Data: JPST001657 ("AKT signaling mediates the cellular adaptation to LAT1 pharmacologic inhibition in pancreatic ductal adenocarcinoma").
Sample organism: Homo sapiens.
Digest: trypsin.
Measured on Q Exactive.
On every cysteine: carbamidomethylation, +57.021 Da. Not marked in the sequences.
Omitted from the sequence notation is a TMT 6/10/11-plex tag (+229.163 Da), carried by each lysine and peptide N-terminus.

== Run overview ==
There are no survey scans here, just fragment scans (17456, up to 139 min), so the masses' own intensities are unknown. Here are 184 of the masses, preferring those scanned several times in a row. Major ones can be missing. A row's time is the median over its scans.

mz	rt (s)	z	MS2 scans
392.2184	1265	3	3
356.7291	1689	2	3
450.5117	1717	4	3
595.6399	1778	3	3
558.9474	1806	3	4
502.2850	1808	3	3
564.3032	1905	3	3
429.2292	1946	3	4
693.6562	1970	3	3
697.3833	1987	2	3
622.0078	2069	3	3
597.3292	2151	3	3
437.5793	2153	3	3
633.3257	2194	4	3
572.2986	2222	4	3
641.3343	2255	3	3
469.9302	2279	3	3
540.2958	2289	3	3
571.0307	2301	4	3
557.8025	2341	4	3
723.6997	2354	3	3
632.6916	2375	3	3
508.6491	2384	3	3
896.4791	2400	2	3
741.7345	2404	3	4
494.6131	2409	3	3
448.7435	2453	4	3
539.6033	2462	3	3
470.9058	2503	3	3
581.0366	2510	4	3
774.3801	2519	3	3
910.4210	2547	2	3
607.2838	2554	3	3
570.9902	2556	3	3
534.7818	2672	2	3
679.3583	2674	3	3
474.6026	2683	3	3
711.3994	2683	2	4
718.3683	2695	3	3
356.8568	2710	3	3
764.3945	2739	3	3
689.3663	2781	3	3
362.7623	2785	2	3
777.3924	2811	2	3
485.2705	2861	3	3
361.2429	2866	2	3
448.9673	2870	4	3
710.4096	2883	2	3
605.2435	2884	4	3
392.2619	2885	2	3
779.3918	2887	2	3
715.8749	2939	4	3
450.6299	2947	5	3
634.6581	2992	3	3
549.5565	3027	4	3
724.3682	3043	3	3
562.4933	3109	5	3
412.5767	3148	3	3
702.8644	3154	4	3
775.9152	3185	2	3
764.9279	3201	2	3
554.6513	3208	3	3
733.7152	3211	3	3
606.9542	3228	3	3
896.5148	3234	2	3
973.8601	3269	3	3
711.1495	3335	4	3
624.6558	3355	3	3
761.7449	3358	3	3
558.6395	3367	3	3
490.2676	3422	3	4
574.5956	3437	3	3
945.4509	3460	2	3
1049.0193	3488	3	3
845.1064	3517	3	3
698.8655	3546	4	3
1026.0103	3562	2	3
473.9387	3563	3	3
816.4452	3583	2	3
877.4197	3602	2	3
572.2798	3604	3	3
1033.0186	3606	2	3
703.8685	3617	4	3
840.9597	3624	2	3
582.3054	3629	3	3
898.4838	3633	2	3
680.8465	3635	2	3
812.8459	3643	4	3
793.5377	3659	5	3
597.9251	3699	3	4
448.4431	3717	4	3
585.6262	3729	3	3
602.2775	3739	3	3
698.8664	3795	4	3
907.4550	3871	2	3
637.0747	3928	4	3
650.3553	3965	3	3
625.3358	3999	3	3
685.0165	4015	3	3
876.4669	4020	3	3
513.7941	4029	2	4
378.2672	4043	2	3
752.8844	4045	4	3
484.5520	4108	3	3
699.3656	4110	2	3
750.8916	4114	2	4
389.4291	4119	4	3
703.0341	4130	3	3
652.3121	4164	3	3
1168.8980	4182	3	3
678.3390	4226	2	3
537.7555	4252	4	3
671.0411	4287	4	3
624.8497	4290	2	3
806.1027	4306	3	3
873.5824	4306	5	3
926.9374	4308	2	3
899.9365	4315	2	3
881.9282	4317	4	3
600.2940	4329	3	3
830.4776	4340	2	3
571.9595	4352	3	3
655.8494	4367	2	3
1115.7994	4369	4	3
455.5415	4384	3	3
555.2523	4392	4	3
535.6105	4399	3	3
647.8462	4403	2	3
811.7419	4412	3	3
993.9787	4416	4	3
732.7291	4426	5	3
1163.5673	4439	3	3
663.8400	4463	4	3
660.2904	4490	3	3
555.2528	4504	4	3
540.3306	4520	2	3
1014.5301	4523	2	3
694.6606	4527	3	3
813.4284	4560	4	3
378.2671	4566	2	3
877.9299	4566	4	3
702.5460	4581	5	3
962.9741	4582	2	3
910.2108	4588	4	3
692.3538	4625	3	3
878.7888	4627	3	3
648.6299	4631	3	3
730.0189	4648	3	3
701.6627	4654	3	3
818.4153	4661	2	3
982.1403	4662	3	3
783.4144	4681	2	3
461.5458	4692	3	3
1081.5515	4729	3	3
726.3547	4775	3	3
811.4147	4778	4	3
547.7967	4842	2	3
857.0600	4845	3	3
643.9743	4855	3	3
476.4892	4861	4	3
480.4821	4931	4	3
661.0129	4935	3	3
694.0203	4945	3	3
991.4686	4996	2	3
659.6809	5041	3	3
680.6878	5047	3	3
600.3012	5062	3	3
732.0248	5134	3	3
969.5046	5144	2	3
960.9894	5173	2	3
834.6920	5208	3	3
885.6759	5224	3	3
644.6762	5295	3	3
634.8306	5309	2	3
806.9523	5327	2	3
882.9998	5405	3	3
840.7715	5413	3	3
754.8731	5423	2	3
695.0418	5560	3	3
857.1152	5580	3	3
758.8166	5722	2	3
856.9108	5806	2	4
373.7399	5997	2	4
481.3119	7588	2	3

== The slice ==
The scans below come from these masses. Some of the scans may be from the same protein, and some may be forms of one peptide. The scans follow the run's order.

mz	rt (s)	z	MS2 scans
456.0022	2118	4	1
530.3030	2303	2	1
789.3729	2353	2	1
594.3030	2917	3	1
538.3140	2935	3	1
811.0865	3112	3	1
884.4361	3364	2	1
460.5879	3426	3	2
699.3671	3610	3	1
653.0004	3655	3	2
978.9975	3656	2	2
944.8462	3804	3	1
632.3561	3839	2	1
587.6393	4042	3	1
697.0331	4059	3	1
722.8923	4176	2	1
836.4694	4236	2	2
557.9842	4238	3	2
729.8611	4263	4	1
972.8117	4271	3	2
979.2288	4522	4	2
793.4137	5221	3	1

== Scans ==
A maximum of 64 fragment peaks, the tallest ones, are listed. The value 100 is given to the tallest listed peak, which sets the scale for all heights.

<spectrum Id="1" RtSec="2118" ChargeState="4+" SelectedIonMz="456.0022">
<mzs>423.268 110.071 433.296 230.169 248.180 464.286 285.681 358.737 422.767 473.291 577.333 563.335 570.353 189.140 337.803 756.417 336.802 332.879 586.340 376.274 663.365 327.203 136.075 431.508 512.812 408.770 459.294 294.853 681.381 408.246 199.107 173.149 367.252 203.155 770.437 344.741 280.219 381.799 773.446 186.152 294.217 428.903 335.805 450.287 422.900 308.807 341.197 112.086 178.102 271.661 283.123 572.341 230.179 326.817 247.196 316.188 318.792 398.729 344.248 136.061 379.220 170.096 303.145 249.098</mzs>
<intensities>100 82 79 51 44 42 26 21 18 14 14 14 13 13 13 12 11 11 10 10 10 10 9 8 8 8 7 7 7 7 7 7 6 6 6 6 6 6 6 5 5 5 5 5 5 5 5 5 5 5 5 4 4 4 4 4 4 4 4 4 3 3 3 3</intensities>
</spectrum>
Fragment matches: y1 at 376.274, y2 at 433.296, y3 at 570.353, y3^2+ at 285.681, y5^2+ at 398.729, b1^2+ at 294.217, b2^2+ at 358.737, b3^2+ at 422.767, y4-18 at 681.381, y4-18^2+ at 341.197, b4-98^2+ at 464.286, b5-98^2+ at 512.812, b6-98^2+ at 577.333, precursor-98^4+ at 431.508, H immonium at 110.071, cleaved tag at 230.169
Putative IDs: {"KEQT(ph)PEHGK": "99%"}
Protein: Ribosomal L1 domain-containing protein 1 (RSL1D1, O76021)

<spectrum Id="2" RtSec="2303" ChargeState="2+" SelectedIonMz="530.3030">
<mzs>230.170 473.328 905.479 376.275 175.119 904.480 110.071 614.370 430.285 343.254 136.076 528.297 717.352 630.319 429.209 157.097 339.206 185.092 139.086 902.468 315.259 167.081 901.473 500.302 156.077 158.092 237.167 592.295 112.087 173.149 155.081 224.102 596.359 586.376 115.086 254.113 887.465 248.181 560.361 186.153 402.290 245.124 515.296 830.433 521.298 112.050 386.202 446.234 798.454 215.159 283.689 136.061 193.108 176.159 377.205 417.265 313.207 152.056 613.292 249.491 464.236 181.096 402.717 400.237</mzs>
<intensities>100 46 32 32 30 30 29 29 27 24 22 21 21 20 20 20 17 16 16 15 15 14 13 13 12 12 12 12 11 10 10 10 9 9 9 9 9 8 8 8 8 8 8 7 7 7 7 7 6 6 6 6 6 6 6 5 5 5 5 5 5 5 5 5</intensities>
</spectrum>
Fragment matches: y1 at 175.119, y4 at 446.234, y6 at 630.319, y7 at 717.352, b1 at 343.254, b2 at 430.285, b4 at 614.370, b6 at 798.454, y1-17 at 158.092, y2-17 at 245.124, y4-17 at 429.209, y6-17 at 613.292, b4-18 at 596.359, a1 at 315.259, a2 at 402.290, a4 at 586.376, precursor-18^2+ at 521.298, R-17 immonium at 112.087, cleaved tag at 230.170
Putative IDs: {"LSPSPSSR": "99%"}
Protein: Lamin-B2 (LMNB2, Q03252) (or a close relative)

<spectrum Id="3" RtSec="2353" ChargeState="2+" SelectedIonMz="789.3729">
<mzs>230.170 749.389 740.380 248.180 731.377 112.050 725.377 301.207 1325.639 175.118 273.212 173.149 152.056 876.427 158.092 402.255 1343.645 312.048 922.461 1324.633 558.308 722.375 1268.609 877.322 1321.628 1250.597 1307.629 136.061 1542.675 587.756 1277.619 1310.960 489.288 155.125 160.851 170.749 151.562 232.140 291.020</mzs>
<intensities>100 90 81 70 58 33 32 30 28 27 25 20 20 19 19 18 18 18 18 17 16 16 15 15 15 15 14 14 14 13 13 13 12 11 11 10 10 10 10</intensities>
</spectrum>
Fragment matches: y1 at 175.118, y2 at 232.140, y10 at 922.461, b1 at 301.207, b2 at 402.255, b3 at 489.288, y1-17 at 158.092, y8-17 at 731.377, b4-98 at 558.308, b8-98 at 876.427, a1 at 273.212, precursor-98^2+ at 740.380, cleaved tag at 230.170
Putative IDs: {"ATSS(ph)SSGSLSATGR": "85%"}
Protein: Lamin-B2 (LMNB2, Q03252)

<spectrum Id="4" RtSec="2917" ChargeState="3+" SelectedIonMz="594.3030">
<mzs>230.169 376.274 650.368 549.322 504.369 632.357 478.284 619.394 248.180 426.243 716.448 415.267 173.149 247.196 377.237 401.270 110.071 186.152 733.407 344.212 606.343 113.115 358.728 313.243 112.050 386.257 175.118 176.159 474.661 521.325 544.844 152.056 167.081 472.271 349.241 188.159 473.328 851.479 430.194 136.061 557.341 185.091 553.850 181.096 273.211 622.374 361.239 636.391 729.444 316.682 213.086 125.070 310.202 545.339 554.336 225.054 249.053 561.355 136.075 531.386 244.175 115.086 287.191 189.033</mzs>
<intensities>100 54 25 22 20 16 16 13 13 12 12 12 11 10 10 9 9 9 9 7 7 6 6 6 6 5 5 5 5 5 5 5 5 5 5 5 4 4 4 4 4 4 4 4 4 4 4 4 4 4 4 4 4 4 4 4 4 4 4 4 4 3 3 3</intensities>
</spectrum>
Fragment matches: no ion series assigned
Putative IDs: unassigned

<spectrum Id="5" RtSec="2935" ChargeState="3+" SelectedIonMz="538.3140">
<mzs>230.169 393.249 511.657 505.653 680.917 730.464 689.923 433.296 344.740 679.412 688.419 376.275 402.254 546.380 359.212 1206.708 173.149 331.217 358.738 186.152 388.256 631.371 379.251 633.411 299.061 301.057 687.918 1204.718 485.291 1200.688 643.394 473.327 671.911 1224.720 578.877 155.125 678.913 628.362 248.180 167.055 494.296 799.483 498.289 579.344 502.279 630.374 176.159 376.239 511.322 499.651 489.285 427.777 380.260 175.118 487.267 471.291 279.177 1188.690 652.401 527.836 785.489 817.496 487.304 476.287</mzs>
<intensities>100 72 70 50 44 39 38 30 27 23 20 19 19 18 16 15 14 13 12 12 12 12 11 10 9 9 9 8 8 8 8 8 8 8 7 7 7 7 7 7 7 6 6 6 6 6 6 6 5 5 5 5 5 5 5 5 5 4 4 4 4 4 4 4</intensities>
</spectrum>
Fragment matches: y1 at 376.275, y2 at 433.296, y3 at 546.380, y4 at 633.411, y5 at 730.464, b1 at 359.212, b2^2+ at 358.738, y6-98 at 799.483, y7-98^2+ at 578.877, b3-98 at 785.489, b3-98^2+ at 393.249, b5-98^2+ at 485.291, a1 at 331.217, precursor-98^3+ at 505.653, cleaved tag at 230.169
Putative IDs: {"EKS(ph)PSLGK": "99%"}
Protein: Ribosomal L1 domain-containing protein 1 (RSL1D1, O76021)

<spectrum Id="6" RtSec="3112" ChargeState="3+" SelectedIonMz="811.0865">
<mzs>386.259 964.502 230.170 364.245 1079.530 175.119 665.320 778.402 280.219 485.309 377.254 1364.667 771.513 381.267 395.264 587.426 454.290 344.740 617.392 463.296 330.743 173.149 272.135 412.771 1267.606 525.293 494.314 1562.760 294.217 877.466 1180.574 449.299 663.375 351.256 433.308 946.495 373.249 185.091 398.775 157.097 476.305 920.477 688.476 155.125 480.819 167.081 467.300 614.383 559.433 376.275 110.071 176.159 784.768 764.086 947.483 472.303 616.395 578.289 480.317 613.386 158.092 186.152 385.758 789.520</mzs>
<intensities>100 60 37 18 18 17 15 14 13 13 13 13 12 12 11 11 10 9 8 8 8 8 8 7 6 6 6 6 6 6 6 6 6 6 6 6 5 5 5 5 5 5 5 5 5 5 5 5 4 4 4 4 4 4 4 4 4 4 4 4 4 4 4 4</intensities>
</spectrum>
Fragment matches: y1 at 175.119, y5 at 578.289, y6 at 665.320, y7 at 778.402, y8 at 877.466, y9 at 964.502, y10 at 1079.530, y11 at 1180.574, b1 at 587.426, b1^2+ at 294.217, b2 at 688.476, b2^2+ at 344.740, b3 at 789.520, b3^2+ at 395.264, b5^2+ at 494.314, y1-17 at 158.092, y2-17 at 272.135, y9-18 at 946.495, y9-17 at 947.483, b3-18 at 771.513, b3-18^2+ at 386.259, b5-18^2+ at 485.309, a1 at 559.433, cleaved tag at 230.170
Putative IDs: {"KTTPTPS(ph)TN(deam)SVLSTSTNR": "90%"}
Protein: Serine/threonine-protein kinase MARK2 (MARK2, Q7KZI7)

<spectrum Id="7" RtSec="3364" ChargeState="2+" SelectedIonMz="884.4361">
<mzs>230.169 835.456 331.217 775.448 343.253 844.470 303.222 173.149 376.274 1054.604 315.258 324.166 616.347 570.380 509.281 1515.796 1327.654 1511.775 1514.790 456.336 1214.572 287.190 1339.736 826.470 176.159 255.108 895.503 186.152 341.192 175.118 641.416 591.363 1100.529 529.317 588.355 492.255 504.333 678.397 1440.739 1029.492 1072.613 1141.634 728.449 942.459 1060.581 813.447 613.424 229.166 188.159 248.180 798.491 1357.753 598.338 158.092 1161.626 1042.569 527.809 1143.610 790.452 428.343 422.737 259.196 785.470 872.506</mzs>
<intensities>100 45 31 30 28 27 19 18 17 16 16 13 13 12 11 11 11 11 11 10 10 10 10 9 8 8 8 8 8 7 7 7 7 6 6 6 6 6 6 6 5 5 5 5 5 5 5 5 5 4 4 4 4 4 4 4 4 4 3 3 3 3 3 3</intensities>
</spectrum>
Fragment matches: y1 at 376.274, y2 at 504.333, y3 at 591.363, y4 at 678.397, y5 at 775.448, y6 at 942.459, y7 at 1029.492, y6-98 at 844.470, y6-98^2+ at 422.737, precursor-98^2+ at 835.456, cleaved tag at 230.169
Putative IDs: {"HSTPSSS(ph)PSSQK": "90%"}
Protein: Meiosis initiator protein (MEIOSIN, C9JSJ3)

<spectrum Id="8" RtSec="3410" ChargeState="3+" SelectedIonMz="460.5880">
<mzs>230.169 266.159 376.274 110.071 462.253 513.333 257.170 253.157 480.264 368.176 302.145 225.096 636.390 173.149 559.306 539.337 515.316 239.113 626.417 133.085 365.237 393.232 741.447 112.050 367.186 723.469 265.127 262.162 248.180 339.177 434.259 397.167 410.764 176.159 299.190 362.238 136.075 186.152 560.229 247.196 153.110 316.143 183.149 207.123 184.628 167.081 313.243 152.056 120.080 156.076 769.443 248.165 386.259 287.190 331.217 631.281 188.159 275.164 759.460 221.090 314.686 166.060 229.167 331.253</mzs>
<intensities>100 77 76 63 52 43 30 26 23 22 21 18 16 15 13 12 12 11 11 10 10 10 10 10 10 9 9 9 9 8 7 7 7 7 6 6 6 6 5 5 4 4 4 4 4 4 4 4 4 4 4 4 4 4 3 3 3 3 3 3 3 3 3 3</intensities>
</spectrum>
Fragment matches: y1 at 376.274, y2 at 539.337, y3 at 636.390, b1 at 397.167, b3 at 631.281, b3^2+ at 316.143, H immonium at 110.071, Y immonium at 136.075, cleaved tag at 230.169
Putative IDs: {"S(ph)PHIPYK": "95%"}
Protein: Ubiquitin carboxyl-terminal hydrolase 22 (USP22, Q9UPT9)

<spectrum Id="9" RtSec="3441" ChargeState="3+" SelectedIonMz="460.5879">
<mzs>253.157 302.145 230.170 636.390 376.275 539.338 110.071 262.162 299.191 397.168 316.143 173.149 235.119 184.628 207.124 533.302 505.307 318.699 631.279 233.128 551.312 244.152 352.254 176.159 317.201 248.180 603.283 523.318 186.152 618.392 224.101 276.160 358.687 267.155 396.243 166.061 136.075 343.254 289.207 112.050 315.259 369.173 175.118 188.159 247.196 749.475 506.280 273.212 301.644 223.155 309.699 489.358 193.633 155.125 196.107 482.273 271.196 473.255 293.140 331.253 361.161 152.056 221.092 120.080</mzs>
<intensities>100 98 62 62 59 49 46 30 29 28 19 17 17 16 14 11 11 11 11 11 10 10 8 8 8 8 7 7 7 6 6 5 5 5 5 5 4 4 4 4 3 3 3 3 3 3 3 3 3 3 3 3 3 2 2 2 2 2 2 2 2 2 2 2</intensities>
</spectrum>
Same precursor as scan 8. The peaks in common include scan 8's b1, b3, b3^2+, y1, y2 and y3.
Fragment matches: y1 at 376.275, y2 at 539.338, y3 at 636.390, y3^2+ at 318.699, y4 at 749.475, b1 at 397.168, b3 at 631.279, b3^2+ at 316.143, b2-98 at 396.243, b3-98 at 533.302, b3-98^2+ at 267.155, a1 at 369.173, a3 at 603.283, H immonium at 110.071, Y immonium at 136.075, cleaved tag at 230.170
Putative IDs: {"S(ph)PHIPYK": "99%"}
Protein: Ubiquitin carboxyl-terminal hydrolase 22 (USP22, Q9UPT9)

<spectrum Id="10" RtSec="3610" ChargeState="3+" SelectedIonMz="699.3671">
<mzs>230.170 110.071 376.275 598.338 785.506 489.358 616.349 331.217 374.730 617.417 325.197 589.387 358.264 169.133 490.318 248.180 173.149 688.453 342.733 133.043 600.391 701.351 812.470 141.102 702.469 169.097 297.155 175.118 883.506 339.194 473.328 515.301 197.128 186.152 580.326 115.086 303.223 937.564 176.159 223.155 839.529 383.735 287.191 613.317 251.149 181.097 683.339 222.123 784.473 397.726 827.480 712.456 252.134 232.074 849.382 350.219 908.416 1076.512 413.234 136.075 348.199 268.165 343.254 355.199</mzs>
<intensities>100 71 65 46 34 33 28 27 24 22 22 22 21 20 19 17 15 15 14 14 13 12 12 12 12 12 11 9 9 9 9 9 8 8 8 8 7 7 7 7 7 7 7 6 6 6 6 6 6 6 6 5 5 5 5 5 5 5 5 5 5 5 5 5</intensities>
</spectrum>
Fragment matches: y1 at 376.275, y2 at 489.358, y3 at 617.417, y4 at 688.453, y5 at 785.506, b1 at 331.217, b3 at 515.301, b4 at 616.349, b6 at 812.470, b7 at 883.506, y1-18 at 358.264, y3-17 at 600.391, y10-18^2+ at 683.339, b4-18 at 598.338, a1 at 303.223, a6 at 784.473, PVA internal at 268.165, PAQ internal at 297.155, C(cam) immonium at 133.043, cleaved tag at 230.170
Putative IDs: {"TPSTPVACST(ph)PAQLK": "75%", "TPSTPVACS(ph)TPAQLK": "25%"}
Protein: ATPase family AAA domain-containing protein 2 (ATAD2, Q6PL18)

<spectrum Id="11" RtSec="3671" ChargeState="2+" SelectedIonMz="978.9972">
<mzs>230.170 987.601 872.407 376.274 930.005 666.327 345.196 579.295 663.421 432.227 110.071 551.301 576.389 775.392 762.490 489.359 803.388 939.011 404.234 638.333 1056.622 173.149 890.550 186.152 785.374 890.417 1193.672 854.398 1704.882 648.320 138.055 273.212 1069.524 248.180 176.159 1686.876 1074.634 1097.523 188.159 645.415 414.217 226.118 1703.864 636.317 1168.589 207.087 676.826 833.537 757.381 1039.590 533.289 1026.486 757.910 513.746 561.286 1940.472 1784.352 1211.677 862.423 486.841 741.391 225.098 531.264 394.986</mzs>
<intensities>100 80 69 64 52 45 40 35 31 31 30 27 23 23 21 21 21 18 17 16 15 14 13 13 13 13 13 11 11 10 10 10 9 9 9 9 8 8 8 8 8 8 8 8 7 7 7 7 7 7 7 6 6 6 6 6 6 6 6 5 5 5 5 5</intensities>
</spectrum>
Fragment matches: y1 at 376.274, y2 at 489.359, y3 at 576.389, y4 at 663.421, y5 at 762.490, y7 at 890.550, y8 at 987.601, b1 at 345.196, b2 at 432.227, b3 at 579.295, b4 at 666.327, b5 at 803.388, y4-18 at 645.415, y9-98 at 1056.622, y10-98 at 1193.672, y13-98^2+ at 757.910, b2-18 at 414.217, b3-18 at 561.286, b4-18 at 648.320, b5-18 at 785.374, b6-98 at 872.407, b8-98 at 1026.486, b8-98^2+ at 513.746, b9-98 at 1097.523, a2 at 404.234, a3 at 551.301, a4 at 638.333, a5 at 775.392, precursor-98^2+ at 930.005, SH-18 internal at 207.087, SH internal at 225.098, PGA internal at 226.118, H immonium at 110.071, cleaved tag at 230.170
Putative IDs: {"DSFSHS(ph)PGAVSSLK": "99%"}
Protein: WD repeat and coiled-coil-containing protein (WDCP, Q9H6R7)

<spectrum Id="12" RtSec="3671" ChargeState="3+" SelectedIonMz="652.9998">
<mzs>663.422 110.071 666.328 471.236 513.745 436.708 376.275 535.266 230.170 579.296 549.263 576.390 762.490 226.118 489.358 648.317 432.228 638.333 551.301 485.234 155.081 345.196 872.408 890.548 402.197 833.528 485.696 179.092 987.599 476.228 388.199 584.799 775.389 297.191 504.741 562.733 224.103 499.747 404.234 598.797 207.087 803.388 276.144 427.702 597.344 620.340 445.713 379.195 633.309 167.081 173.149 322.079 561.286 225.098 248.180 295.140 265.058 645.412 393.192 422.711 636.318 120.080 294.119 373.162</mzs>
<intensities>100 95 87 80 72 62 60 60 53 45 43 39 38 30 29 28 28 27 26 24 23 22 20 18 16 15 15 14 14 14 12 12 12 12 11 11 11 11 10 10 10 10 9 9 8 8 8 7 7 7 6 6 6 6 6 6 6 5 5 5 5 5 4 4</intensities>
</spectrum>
The same neutral mass as scan 11, at another charge and at about the same time. The peaks in common include scan 11's b5, y1, y2, y3, y4, y5, y7 and y8.
Fragment matches: y1 at 376.275, y2 at 489.358, y3 at 576.390, y4 at 663.422, y5 at 762.490, y6 at 833.528, y7 at 890.548, y8 at 987.599, b1 at 345.196, b2 at 432.228, b3 at 579.296, b4 at 666.328, b5 at 803.388, b5^2+ at 402.197, b6^2+ at 485.696, b8^2+ at 562.733, y4-18 at 645.412, y10-98^2+ at 597.344, b3-18 at 561.286, b4-18 at 648.317, b5-18^2+ at 393.192, b6-98 at 872.408, b6-98^2+ at 436.708, b7-98^2+ at 485.234, b8-98^2+ at 513.745, b9-98^2+ at 549.263, b10-98^2+ at 598.797, a2 at 404.234, a3 at 551.301, a4 at 638.333, a5 at 775.389, precursor-98^3+ at 620.340, PG internal at 155.081, SH-18 internal at 207.087, SH internal at 225.098, PGA internal at 226.118, S(ph)P internal at 265.058, S(ph)PG internal at 322.079, H immonium at 110.071, F immonium at 120.080, cleaved tag at 230.170
Putative IDs: {"DSFSHS(ph)PGAVSSLK": "99%"}
Protein: WD repeat and coiled-coil-containing protein (WDCP, Q9H6R7)

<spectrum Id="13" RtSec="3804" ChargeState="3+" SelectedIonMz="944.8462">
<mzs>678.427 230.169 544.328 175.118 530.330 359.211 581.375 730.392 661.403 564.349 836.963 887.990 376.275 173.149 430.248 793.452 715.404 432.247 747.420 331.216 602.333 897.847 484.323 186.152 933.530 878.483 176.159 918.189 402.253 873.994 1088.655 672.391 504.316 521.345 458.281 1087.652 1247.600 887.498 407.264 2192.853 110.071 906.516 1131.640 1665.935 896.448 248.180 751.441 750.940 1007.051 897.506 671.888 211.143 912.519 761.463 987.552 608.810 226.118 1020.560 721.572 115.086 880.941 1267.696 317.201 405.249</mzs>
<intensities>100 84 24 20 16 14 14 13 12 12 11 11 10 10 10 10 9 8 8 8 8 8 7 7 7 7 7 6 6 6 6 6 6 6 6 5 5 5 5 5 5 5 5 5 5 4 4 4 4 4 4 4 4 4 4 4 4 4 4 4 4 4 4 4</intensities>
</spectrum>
Fragment matches: y1 at 175.118, y4 at 484.323, y5 at 581.375, y6 at 678.427, b1 at 359.211, b2 at 430.248, b4 at 602.333, b5 at 730.392, b6 at 1087.652, b6^2+ at 544.328, b9^2+ at 671.888, b10^2+ at 715.404, b12^2+ at 793.452, b13^2+ at 836.963, b16^2+ at 987.552, y5-17 at 564.349, y6-17 at 661.403, y7-98 at 761.463, b14-18^2+ at 878.483, a1 at 331.216, a2 at 402.253, PL internal at 211.143, PPPL internal at 405.249, PPLV internal at 407.264, PPPLV internal at 504.316, cleaved tag at 230.169, b9^2+ iso1 at 672.391, b6 iso1 at 1088.655
Putative IDs: {"EATAQKPTGSVGSTVTT(ph)PPPLVR": "90%"}
Protein: Transcriptional repressor p66-alpha (GATAD2A, Q86YP4)

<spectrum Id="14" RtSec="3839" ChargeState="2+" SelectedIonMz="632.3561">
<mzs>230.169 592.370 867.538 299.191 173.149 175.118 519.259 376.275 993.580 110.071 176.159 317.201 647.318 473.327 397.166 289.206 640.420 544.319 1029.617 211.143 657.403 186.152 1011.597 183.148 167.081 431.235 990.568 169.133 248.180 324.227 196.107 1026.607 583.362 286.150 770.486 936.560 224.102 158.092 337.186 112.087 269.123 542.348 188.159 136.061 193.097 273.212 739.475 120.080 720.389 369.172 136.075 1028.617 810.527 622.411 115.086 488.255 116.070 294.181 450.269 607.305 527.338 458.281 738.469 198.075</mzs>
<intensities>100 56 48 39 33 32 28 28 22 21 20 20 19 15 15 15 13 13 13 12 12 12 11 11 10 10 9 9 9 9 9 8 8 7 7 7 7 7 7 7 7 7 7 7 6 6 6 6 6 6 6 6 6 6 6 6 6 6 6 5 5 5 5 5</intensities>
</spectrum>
Fragment matches: y1 at 175.118, y4 at 431.235, y5 at 544.319, y6 at 657.403, y7 at 770.486, y8 at 867.538, b1 at 397.166, b3 at 607.305, b4 at 720.389, y1-17 at 158.092, y2-17 at 286.150, b4-98 at 622.411, a1 at 369.172, precursor-98^2+ at 583.362, PLL internal at 324.227, R-17 immonium at 112.087, cleaved tag at 230.169
Putative IDs: {"S(ph)PLLLGAQR": "99%"}
Protein: Rho guanine nucleotide exchange factor 26 (ARHGEF26, Q96DR7)

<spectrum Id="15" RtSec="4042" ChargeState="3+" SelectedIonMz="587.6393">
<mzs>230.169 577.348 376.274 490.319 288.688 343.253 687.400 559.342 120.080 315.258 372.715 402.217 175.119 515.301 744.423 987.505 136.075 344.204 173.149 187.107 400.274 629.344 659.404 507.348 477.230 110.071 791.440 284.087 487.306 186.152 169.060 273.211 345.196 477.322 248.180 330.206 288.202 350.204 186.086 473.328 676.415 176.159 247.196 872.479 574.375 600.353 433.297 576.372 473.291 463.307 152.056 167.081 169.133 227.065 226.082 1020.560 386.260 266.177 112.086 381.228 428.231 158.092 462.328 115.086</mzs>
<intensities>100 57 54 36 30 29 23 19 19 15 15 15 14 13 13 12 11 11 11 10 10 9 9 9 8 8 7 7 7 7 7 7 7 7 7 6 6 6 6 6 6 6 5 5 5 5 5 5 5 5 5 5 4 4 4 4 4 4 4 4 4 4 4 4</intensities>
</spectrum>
Fragment matches: y1 at 376.274, y3 at 577.348, y4 at 676.415, y5 at 791.440, b1 at 343.253, b2 at 490.319, y2-17 at 473.291, b3-98 at 559.342, b4-98 at 687.400, b5-98 at 744.423, b6-98 at 872.479, b7-98 at 987.505, a1 at 315.258, a2 at 462.328, QG-28 internal at 158.092, QG internal at 186.086, VS internal at 187.107, F immonium at 120.080, cleaved tag at 230.169
Putative IDs: {"LFS(ph)QGQDVSNK": "99%"}
Protein: Afadin (AFDN, P55196)

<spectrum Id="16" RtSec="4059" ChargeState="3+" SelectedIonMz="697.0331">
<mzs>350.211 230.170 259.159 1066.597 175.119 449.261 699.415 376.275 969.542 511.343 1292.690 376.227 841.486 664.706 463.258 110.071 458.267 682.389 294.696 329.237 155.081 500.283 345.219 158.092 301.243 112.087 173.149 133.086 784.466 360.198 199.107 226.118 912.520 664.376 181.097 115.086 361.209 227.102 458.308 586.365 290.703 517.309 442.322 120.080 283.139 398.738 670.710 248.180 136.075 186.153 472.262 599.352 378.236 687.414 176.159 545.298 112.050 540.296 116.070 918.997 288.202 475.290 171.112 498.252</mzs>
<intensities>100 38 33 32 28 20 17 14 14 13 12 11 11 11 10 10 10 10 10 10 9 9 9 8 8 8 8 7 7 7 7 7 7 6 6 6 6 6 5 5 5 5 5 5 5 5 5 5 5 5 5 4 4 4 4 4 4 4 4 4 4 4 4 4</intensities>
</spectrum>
Fragment matches: y1 at 175.119, y2 at 288.202, y4 at 458.308, y5 at 586.365, y6 at 687.414, y7 at 784.466, y8 at 841.486, y9 at 912.520, y10 at 969.542, y11 at 1066.597, y13 at 1292.690, b1 at 361.209, b2 at 517.309, b2^2+ at 259.159, y1-17 at 158.092, b2-17 at 500.283, b3-17 at 599.352, b4-98 at 699.415, b4-98^2+ at 350.211, b5-98^2+ at 398.738, b6-98^2+ at 463.258, b8-98^2+ at 540.296, precursor-98^3+ at 664.376, PG internal at 155.081, GL internal at 171.112, PT-18 internal at 181.097, PT internal at 199.107, PGA internal at 226.118, PE internal at 227.102, PGAG internal at 283.139, R-17 immonium at 112.087, cleaved tag at 230.170, precursor-98^3+ iso1 at 664.706
Putative IDs: {"MRVT(ph)PEPGAGPTQGLLR": "99%"}
Protein: Transcriptional repressor p66-alpha (GATAD2A, Q86YP4)

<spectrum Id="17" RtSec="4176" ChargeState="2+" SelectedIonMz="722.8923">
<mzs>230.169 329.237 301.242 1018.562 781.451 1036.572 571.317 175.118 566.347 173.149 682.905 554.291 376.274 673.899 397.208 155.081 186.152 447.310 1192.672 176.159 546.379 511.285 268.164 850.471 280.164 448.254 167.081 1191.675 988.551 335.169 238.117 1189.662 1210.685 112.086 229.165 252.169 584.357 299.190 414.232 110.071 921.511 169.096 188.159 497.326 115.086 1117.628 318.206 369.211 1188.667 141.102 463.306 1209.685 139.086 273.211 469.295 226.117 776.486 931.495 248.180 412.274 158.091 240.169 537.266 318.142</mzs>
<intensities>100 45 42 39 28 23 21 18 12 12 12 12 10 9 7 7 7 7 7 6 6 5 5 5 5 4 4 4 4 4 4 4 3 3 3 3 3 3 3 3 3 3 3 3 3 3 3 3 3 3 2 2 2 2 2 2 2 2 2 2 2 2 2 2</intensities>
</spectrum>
Fragment matches: y1 at 175.118, y5 at 571.317, y7 at 781.451, b1 at 329.237, b3 at 497.326, y1-17 at 158.091, y5-17 at 554.291, y8-98 at 850.471, y9-98 at 921.511, y10-98 at 1018.562, b4-98 at 566.347, b6-98 at 776.486, a1 at 301.242, precursor-98^2+ at 673.899, PA-28 internal at 141.102, PG internal at 155.081, PA internal at 169.096, LPG internal at 268.164, PGLE internal at 397.208, R-17 immonium at 112.086, cleaved tag at 230.169
Putative IDs: {"VPAS(ph)PLPGLER": "99%"}
Protein: Serine/threonine-protein kinase MARK2 (MARK2, Q7KZI7)

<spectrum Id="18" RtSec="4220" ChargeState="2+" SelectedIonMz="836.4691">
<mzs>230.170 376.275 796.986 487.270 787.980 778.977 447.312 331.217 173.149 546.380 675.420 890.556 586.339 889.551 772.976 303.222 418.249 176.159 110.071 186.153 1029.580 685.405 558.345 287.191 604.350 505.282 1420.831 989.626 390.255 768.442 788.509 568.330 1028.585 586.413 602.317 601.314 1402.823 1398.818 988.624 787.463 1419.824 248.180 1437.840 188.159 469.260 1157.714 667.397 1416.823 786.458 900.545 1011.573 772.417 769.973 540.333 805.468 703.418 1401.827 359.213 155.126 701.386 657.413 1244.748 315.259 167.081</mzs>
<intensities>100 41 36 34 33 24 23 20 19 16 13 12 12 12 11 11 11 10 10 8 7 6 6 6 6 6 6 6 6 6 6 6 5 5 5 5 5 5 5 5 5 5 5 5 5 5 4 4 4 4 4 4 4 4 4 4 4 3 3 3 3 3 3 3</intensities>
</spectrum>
Fragment matches: y1 at 376.275, y2 at 447.312, y3 at 546.380, y4 at 675.420, y5 at 788.509, y6 at 889.551, y7 at 988.624, b1 at 331.217, b2 at 418.249, y4-18 at 657.413, b3-98 at 487.270, b4-98 at 586.339, b5-98 at 685.405, b6-98 at 786.458, b8-98 at 1028.585, a1 at 303.222, a2 at 390.255, cleaved tag at 230.170, y6 iso1 at 890.556
Putative IDs: {"TSS(ph)VVTLEVAK": "80%", "TSSVVT(ph)LEVAK": "20%"}
Protein: Afadin (AFDN, P55196)

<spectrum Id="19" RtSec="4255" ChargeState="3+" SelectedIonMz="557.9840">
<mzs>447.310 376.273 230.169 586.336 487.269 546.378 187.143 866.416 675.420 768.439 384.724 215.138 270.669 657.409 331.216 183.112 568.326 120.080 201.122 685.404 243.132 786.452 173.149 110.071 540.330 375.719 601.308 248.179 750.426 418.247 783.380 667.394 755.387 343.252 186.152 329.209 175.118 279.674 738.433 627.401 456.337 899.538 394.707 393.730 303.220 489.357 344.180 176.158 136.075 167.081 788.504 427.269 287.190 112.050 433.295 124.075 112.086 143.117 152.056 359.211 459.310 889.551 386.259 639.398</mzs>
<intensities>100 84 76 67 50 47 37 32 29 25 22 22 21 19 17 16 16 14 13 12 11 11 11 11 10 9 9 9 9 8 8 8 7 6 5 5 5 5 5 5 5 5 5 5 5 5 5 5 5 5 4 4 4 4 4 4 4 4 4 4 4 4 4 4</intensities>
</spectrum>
Fragment matches: y1 at 376.273, y2 at 447.310, y3 at 546.378, y4 at 675.420, y5 at 788.504, y6 at 889.551, b1 at 331.216, b2 at 418.247, b5 at 783.380, y4-18 at 657.409, y4-18^2+ at 329.209, b3-98 at 487.269, b4-98 at 586.336, b5-98 at 685.404, b6-98 at 786.452, b6-18 at 866.416, b7-98 at 899.538, a1 at 303.220, a5 at 755.387, VT-18 internal at 183.112, TL-28 internal at 187.143, VT internal at 201.122, TL internal at 215.138, LE internal at 243.132, TLE internal at 344.180, cleaved tag at 230.169
Putative IDs: {"TSS(ph)VVTLEVAK": "95%"}
Protein: Afadin (AFDN, P55196)

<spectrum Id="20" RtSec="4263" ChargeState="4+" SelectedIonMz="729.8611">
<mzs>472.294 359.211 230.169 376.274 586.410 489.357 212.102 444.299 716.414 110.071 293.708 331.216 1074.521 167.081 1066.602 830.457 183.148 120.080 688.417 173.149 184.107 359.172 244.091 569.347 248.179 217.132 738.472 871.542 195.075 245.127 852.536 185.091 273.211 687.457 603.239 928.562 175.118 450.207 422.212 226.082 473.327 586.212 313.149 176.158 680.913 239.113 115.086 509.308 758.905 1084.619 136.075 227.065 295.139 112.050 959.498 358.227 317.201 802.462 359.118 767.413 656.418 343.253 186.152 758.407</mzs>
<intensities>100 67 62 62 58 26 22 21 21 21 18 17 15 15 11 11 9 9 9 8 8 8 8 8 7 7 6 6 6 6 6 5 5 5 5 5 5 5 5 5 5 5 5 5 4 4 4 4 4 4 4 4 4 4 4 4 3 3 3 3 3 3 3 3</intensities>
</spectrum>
Fragment matches: y1 at 376.274, y2 at 489.357, y3 at 586.410, y3^2+ at 293.708, y4 at 687.457, y6 at 871.542, y7 at 928.562, b1 at 359.211, b2 at 472.294, b3 at 569.347, b4 at 716.414, b5 at 830.457, b6 at 959.498, b7 at 1074.521, y9-98 at 1084.619, y13-98^2+ at 767.413, a1 at 331.216, a2 at 444.299, a4 at 688.417, a5 at 802.462, PS-18 internal at 167.081, PN-28 internal at 184.107, PS internal at 185.091, PN internal at 212.102, PF-28 internal at 217.132, NE-18 internal at 226.082, TH internal at 239.113, NE internal at 244.091, PF internal at 245.127, PNT-18 internal at 295.139, PNT internal at 313.149, NED internal at 359.118, PFN internal at 359.172, PNTH internal at 450.207, PFNED internal at 603.239, H immonium at 110.071, F immonium at 120.080, cleaved tag at 230.169
Putative IDs: {"EIPFNEDPNPNTHS(ph)SGPSTPLK": "45%", "EIPFNEDPNPNTHSS(ph)GPSTPLK": "40%", "EIPFNEDPNPNT(ph)HSSGPSTPLK": "10%"}
Protein: C2 domain-containing protein 5 (C2CD5, Q86YS7)

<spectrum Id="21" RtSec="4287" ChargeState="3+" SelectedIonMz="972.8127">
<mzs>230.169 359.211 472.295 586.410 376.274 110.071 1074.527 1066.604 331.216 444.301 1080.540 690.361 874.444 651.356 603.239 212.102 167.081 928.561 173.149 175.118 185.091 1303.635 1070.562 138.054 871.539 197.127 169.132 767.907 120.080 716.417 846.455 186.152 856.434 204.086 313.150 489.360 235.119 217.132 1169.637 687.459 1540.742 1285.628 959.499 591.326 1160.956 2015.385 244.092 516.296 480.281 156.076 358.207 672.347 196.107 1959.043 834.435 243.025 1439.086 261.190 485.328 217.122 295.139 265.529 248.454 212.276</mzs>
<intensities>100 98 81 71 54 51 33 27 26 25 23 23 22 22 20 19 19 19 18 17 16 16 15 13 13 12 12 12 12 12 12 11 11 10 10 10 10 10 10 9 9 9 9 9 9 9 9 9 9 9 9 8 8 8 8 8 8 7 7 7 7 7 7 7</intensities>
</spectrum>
Fragment matches: y1 at 376.274, y2 at 489.360, y3 at 586.410, y4 at 687.459, y6 at 871.539, y7 at 928.561, b1 at 359.211, b2 at 472.295, b4 at 716.417, b6 at 959.499, b7 at 1074.527, b9 at 1285.628, a1 at 331.216, a2 at 444.301, PS-18 internal at 167.081, PS internal at 185.091, PN internal at 212.102, NE internal at 244.092, PNT-18 internal at 295.139, PNT internal at 313.150, PFNED internal at 603.239, H immonium at 110.071, F immonium at 120.080, cleaved tag at 230.169
Putative IDs: {"EIPFNEDPNPNTHSS(ph)GPSTPLK": "35%", "EIPFNEDPNPNTHS(ph)SGPSTPLK": "30%", "EIPFNEDPNPNT(ph)HSSGPSTPLK": "30%"}
Protein: C2 domain-containing protein 5 (C2CD5, Q86YS7)

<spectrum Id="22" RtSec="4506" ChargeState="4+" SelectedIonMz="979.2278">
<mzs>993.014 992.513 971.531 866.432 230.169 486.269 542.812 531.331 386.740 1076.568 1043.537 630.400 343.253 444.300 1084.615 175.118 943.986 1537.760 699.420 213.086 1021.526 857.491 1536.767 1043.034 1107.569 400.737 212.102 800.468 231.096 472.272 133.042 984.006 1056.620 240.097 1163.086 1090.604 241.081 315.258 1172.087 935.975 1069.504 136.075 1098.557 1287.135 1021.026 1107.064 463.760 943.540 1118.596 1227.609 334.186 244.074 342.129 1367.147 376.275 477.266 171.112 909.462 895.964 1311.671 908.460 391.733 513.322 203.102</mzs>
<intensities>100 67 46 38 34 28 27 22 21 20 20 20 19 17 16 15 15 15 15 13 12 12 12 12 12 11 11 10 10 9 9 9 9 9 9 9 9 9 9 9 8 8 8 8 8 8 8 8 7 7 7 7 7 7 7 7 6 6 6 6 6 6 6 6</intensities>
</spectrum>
Fragment matches: y1 at 175.118, y7 at 866.432, y9 at 1076.568, y13 at 1536.767, y16^2+ at 943.986, y17^2+ at 992.513, y18^2+ at 1043.034, y19^2+ at 1107.064, b1 at 343.253, b2 at 444.300, b3 at 531.331, b4 at 630.400, b8 at 1069.504, y17-17^2+ at 984.006, y19-17^2+ at 1098.557, b3-18 at 513.322, b5-98 at 699.420, b6-98 at 800.468, b7-98 at 857.491, b8-98 at 971.531, b9-98 at 1084.615, a1 at 315.258, TE-28 internal at 203.102, TE-18 internal at 213.086, TE internal at 231.096, C(cam) immonium at 133.042, Y immonium at 136.075, cleaved tag at 230.169, y17^2+ iso1 at 993.014, y18^2+ iso1 at 1043.537, y19^2+ iso1 at 1107.569, y13 iso1 at 1537.760
Putative IDs: {"ITSVS(ph)TGNLCTEEQTPPPRPEAYPIPTQTYTR": "75%", "ITSVST(ph)GNLCTEEQTPPPRPEAYPIPTQTYTR": "25%"}
Protein: Afadin (AFDN, P55196)

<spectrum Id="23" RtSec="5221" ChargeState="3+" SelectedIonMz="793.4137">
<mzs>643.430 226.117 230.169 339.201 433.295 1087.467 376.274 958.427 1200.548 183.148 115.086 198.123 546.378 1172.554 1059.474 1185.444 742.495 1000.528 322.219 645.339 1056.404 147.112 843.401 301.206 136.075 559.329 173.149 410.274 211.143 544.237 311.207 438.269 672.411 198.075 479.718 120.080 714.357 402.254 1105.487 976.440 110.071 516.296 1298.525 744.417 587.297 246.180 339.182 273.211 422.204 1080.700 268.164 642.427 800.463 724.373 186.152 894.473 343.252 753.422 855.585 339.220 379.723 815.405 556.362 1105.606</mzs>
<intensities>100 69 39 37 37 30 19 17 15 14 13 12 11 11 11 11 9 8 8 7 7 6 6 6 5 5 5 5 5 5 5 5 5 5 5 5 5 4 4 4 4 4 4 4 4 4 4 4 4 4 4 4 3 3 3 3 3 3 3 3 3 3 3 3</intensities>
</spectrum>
Fragment matches: y1 at 376.274, y2 at 433.295, y3 at 546.378, y4 at 643.430, y4^2+ at 322.219, y5 at 742.495, y6 at 855.585, y8 at 1080.700, b1 at 301.206, b2 at 402.254, b3 at 516.296, b4 at 645.339, b7 at 1056.404, b8 at 1185.444, b9 at 1298.525, b5-98 at 714.357, b6-98 at 843.401, b7-98 at 958.427, b8-98 at 1087.467, b9-98 at 1200.548, a1 at 273.211, IP-28 internal at 183.148, PQ-28 internal at 198.123, IP internal at 211.143, PQ internal at 226.117, PIG internal at 268.164, IPQ internal at 339.201, PQLV internal at 438.269, cleaved tag at 230.169
Putative IDs: {"ATNES(ph)EDEIPQLVPIGK": "99%"}
Protein: Ribosomal L1 domain-containing protein 1 (RSL1D1, O76021)

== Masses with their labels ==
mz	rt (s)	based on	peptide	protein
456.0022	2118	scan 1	KEQT(ph)PEHGK	RSL1D1
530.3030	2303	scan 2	LSPSPSSR	LMNB2 (or a close relative)
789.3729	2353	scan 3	ATSS(ph)SSGSLSATGR	LMNB2
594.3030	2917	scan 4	not assigned	-
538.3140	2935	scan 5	EKS(ph)PSLGK	RSL1D1
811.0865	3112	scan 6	KTTPTPS(ph)TN(deam)SVLSTSTNR	MARK2
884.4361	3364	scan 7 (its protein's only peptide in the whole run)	HSTPSSS(ph)PSSQK	MEIOSIN (rests on one peptide)
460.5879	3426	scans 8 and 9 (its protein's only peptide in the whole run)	S(ph)PHIPYK	USP22 (rests on one peptide)
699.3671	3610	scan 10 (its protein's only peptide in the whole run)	TPSTPVACST(ph)PAQLK (site uncertain)	ATAD2 (rests on one peptide)
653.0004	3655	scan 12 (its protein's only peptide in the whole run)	DSFSHS(ph)PGAVSSLK	WDCP (rests on one peptide)
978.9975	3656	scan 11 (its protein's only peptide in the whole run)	DSFSHS(ph)PGAVSSLK	WDCP (rests on one peptide)
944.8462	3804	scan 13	EATAQKPTGSVGSTVTT(ph)PPPLVR	GATAD2A
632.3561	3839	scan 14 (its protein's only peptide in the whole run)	S(ph)PLLLGAQR	ARHGEF26 (rests on one peptide)
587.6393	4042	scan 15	LFS(ph)QGQDVSNK	AFDN
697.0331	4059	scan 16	MRVT(ph)PEPGAGPTQGLLR	GATAD2A
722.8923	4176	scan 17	VPAS(ph)PLPGLER	MARK2
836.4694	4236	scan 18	TSS(ph)VVTLEVAK (site uncertain)	AFDN
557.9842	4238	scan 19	TSS(ph)VVTLEVAK	AFDN
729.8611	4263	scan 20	EIPFNEDPNPNTHS(ph)SGPSTPLK (site uncertain)	C2CD5
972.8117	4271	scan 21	EIPFNEDPNPNTHSS(ph)GPSTPLK (site uncertain)	C2CD5
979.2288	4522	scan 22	ITSVS(ph)TGNLCTEEQTPPPRPEAYPIPTQTYTR (site uncertain)	AFDN
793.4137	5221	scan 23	ATNES(ph)EDEIPQLVPIGK	RSL1D1

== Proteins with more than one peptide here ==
- Scans 1, 5 and 23: 3 peptides of Ribosomal L1 domain-containing protein 1 (RSL1D1, O76021). These scans cover residues 337-345, 357-373 and 441-448 of its 490 residues.
- Scans 2 and 3: 2 peptides of Lamin-B2 (LMNB2, Q03252). These scans cover residues 404-411 and 417-430 of its 620 residues. 1 of the peptides could also come from a close relative.
- Scans 6 and 17: 2 peptides of Serine/threonine-protein kinase MARK2 (MARK2, Q7KZI7). These scans cover residues 453-463 and 465-482 of its 788 residues.
- Scans 13 and 16: 2 peptides of Transcriptional repressor p66-alpha (GATAD2A, Q86YP4). These scans cover residues 46-62 and 173-195 of its 633 residues.
- Scans 15, 18, 19 and 22: 3 peptides of Afadin (AFDN, P55196). These scans cover residues 1081-1091, 1197-1228 and 1797-1807 of its 1824 residues.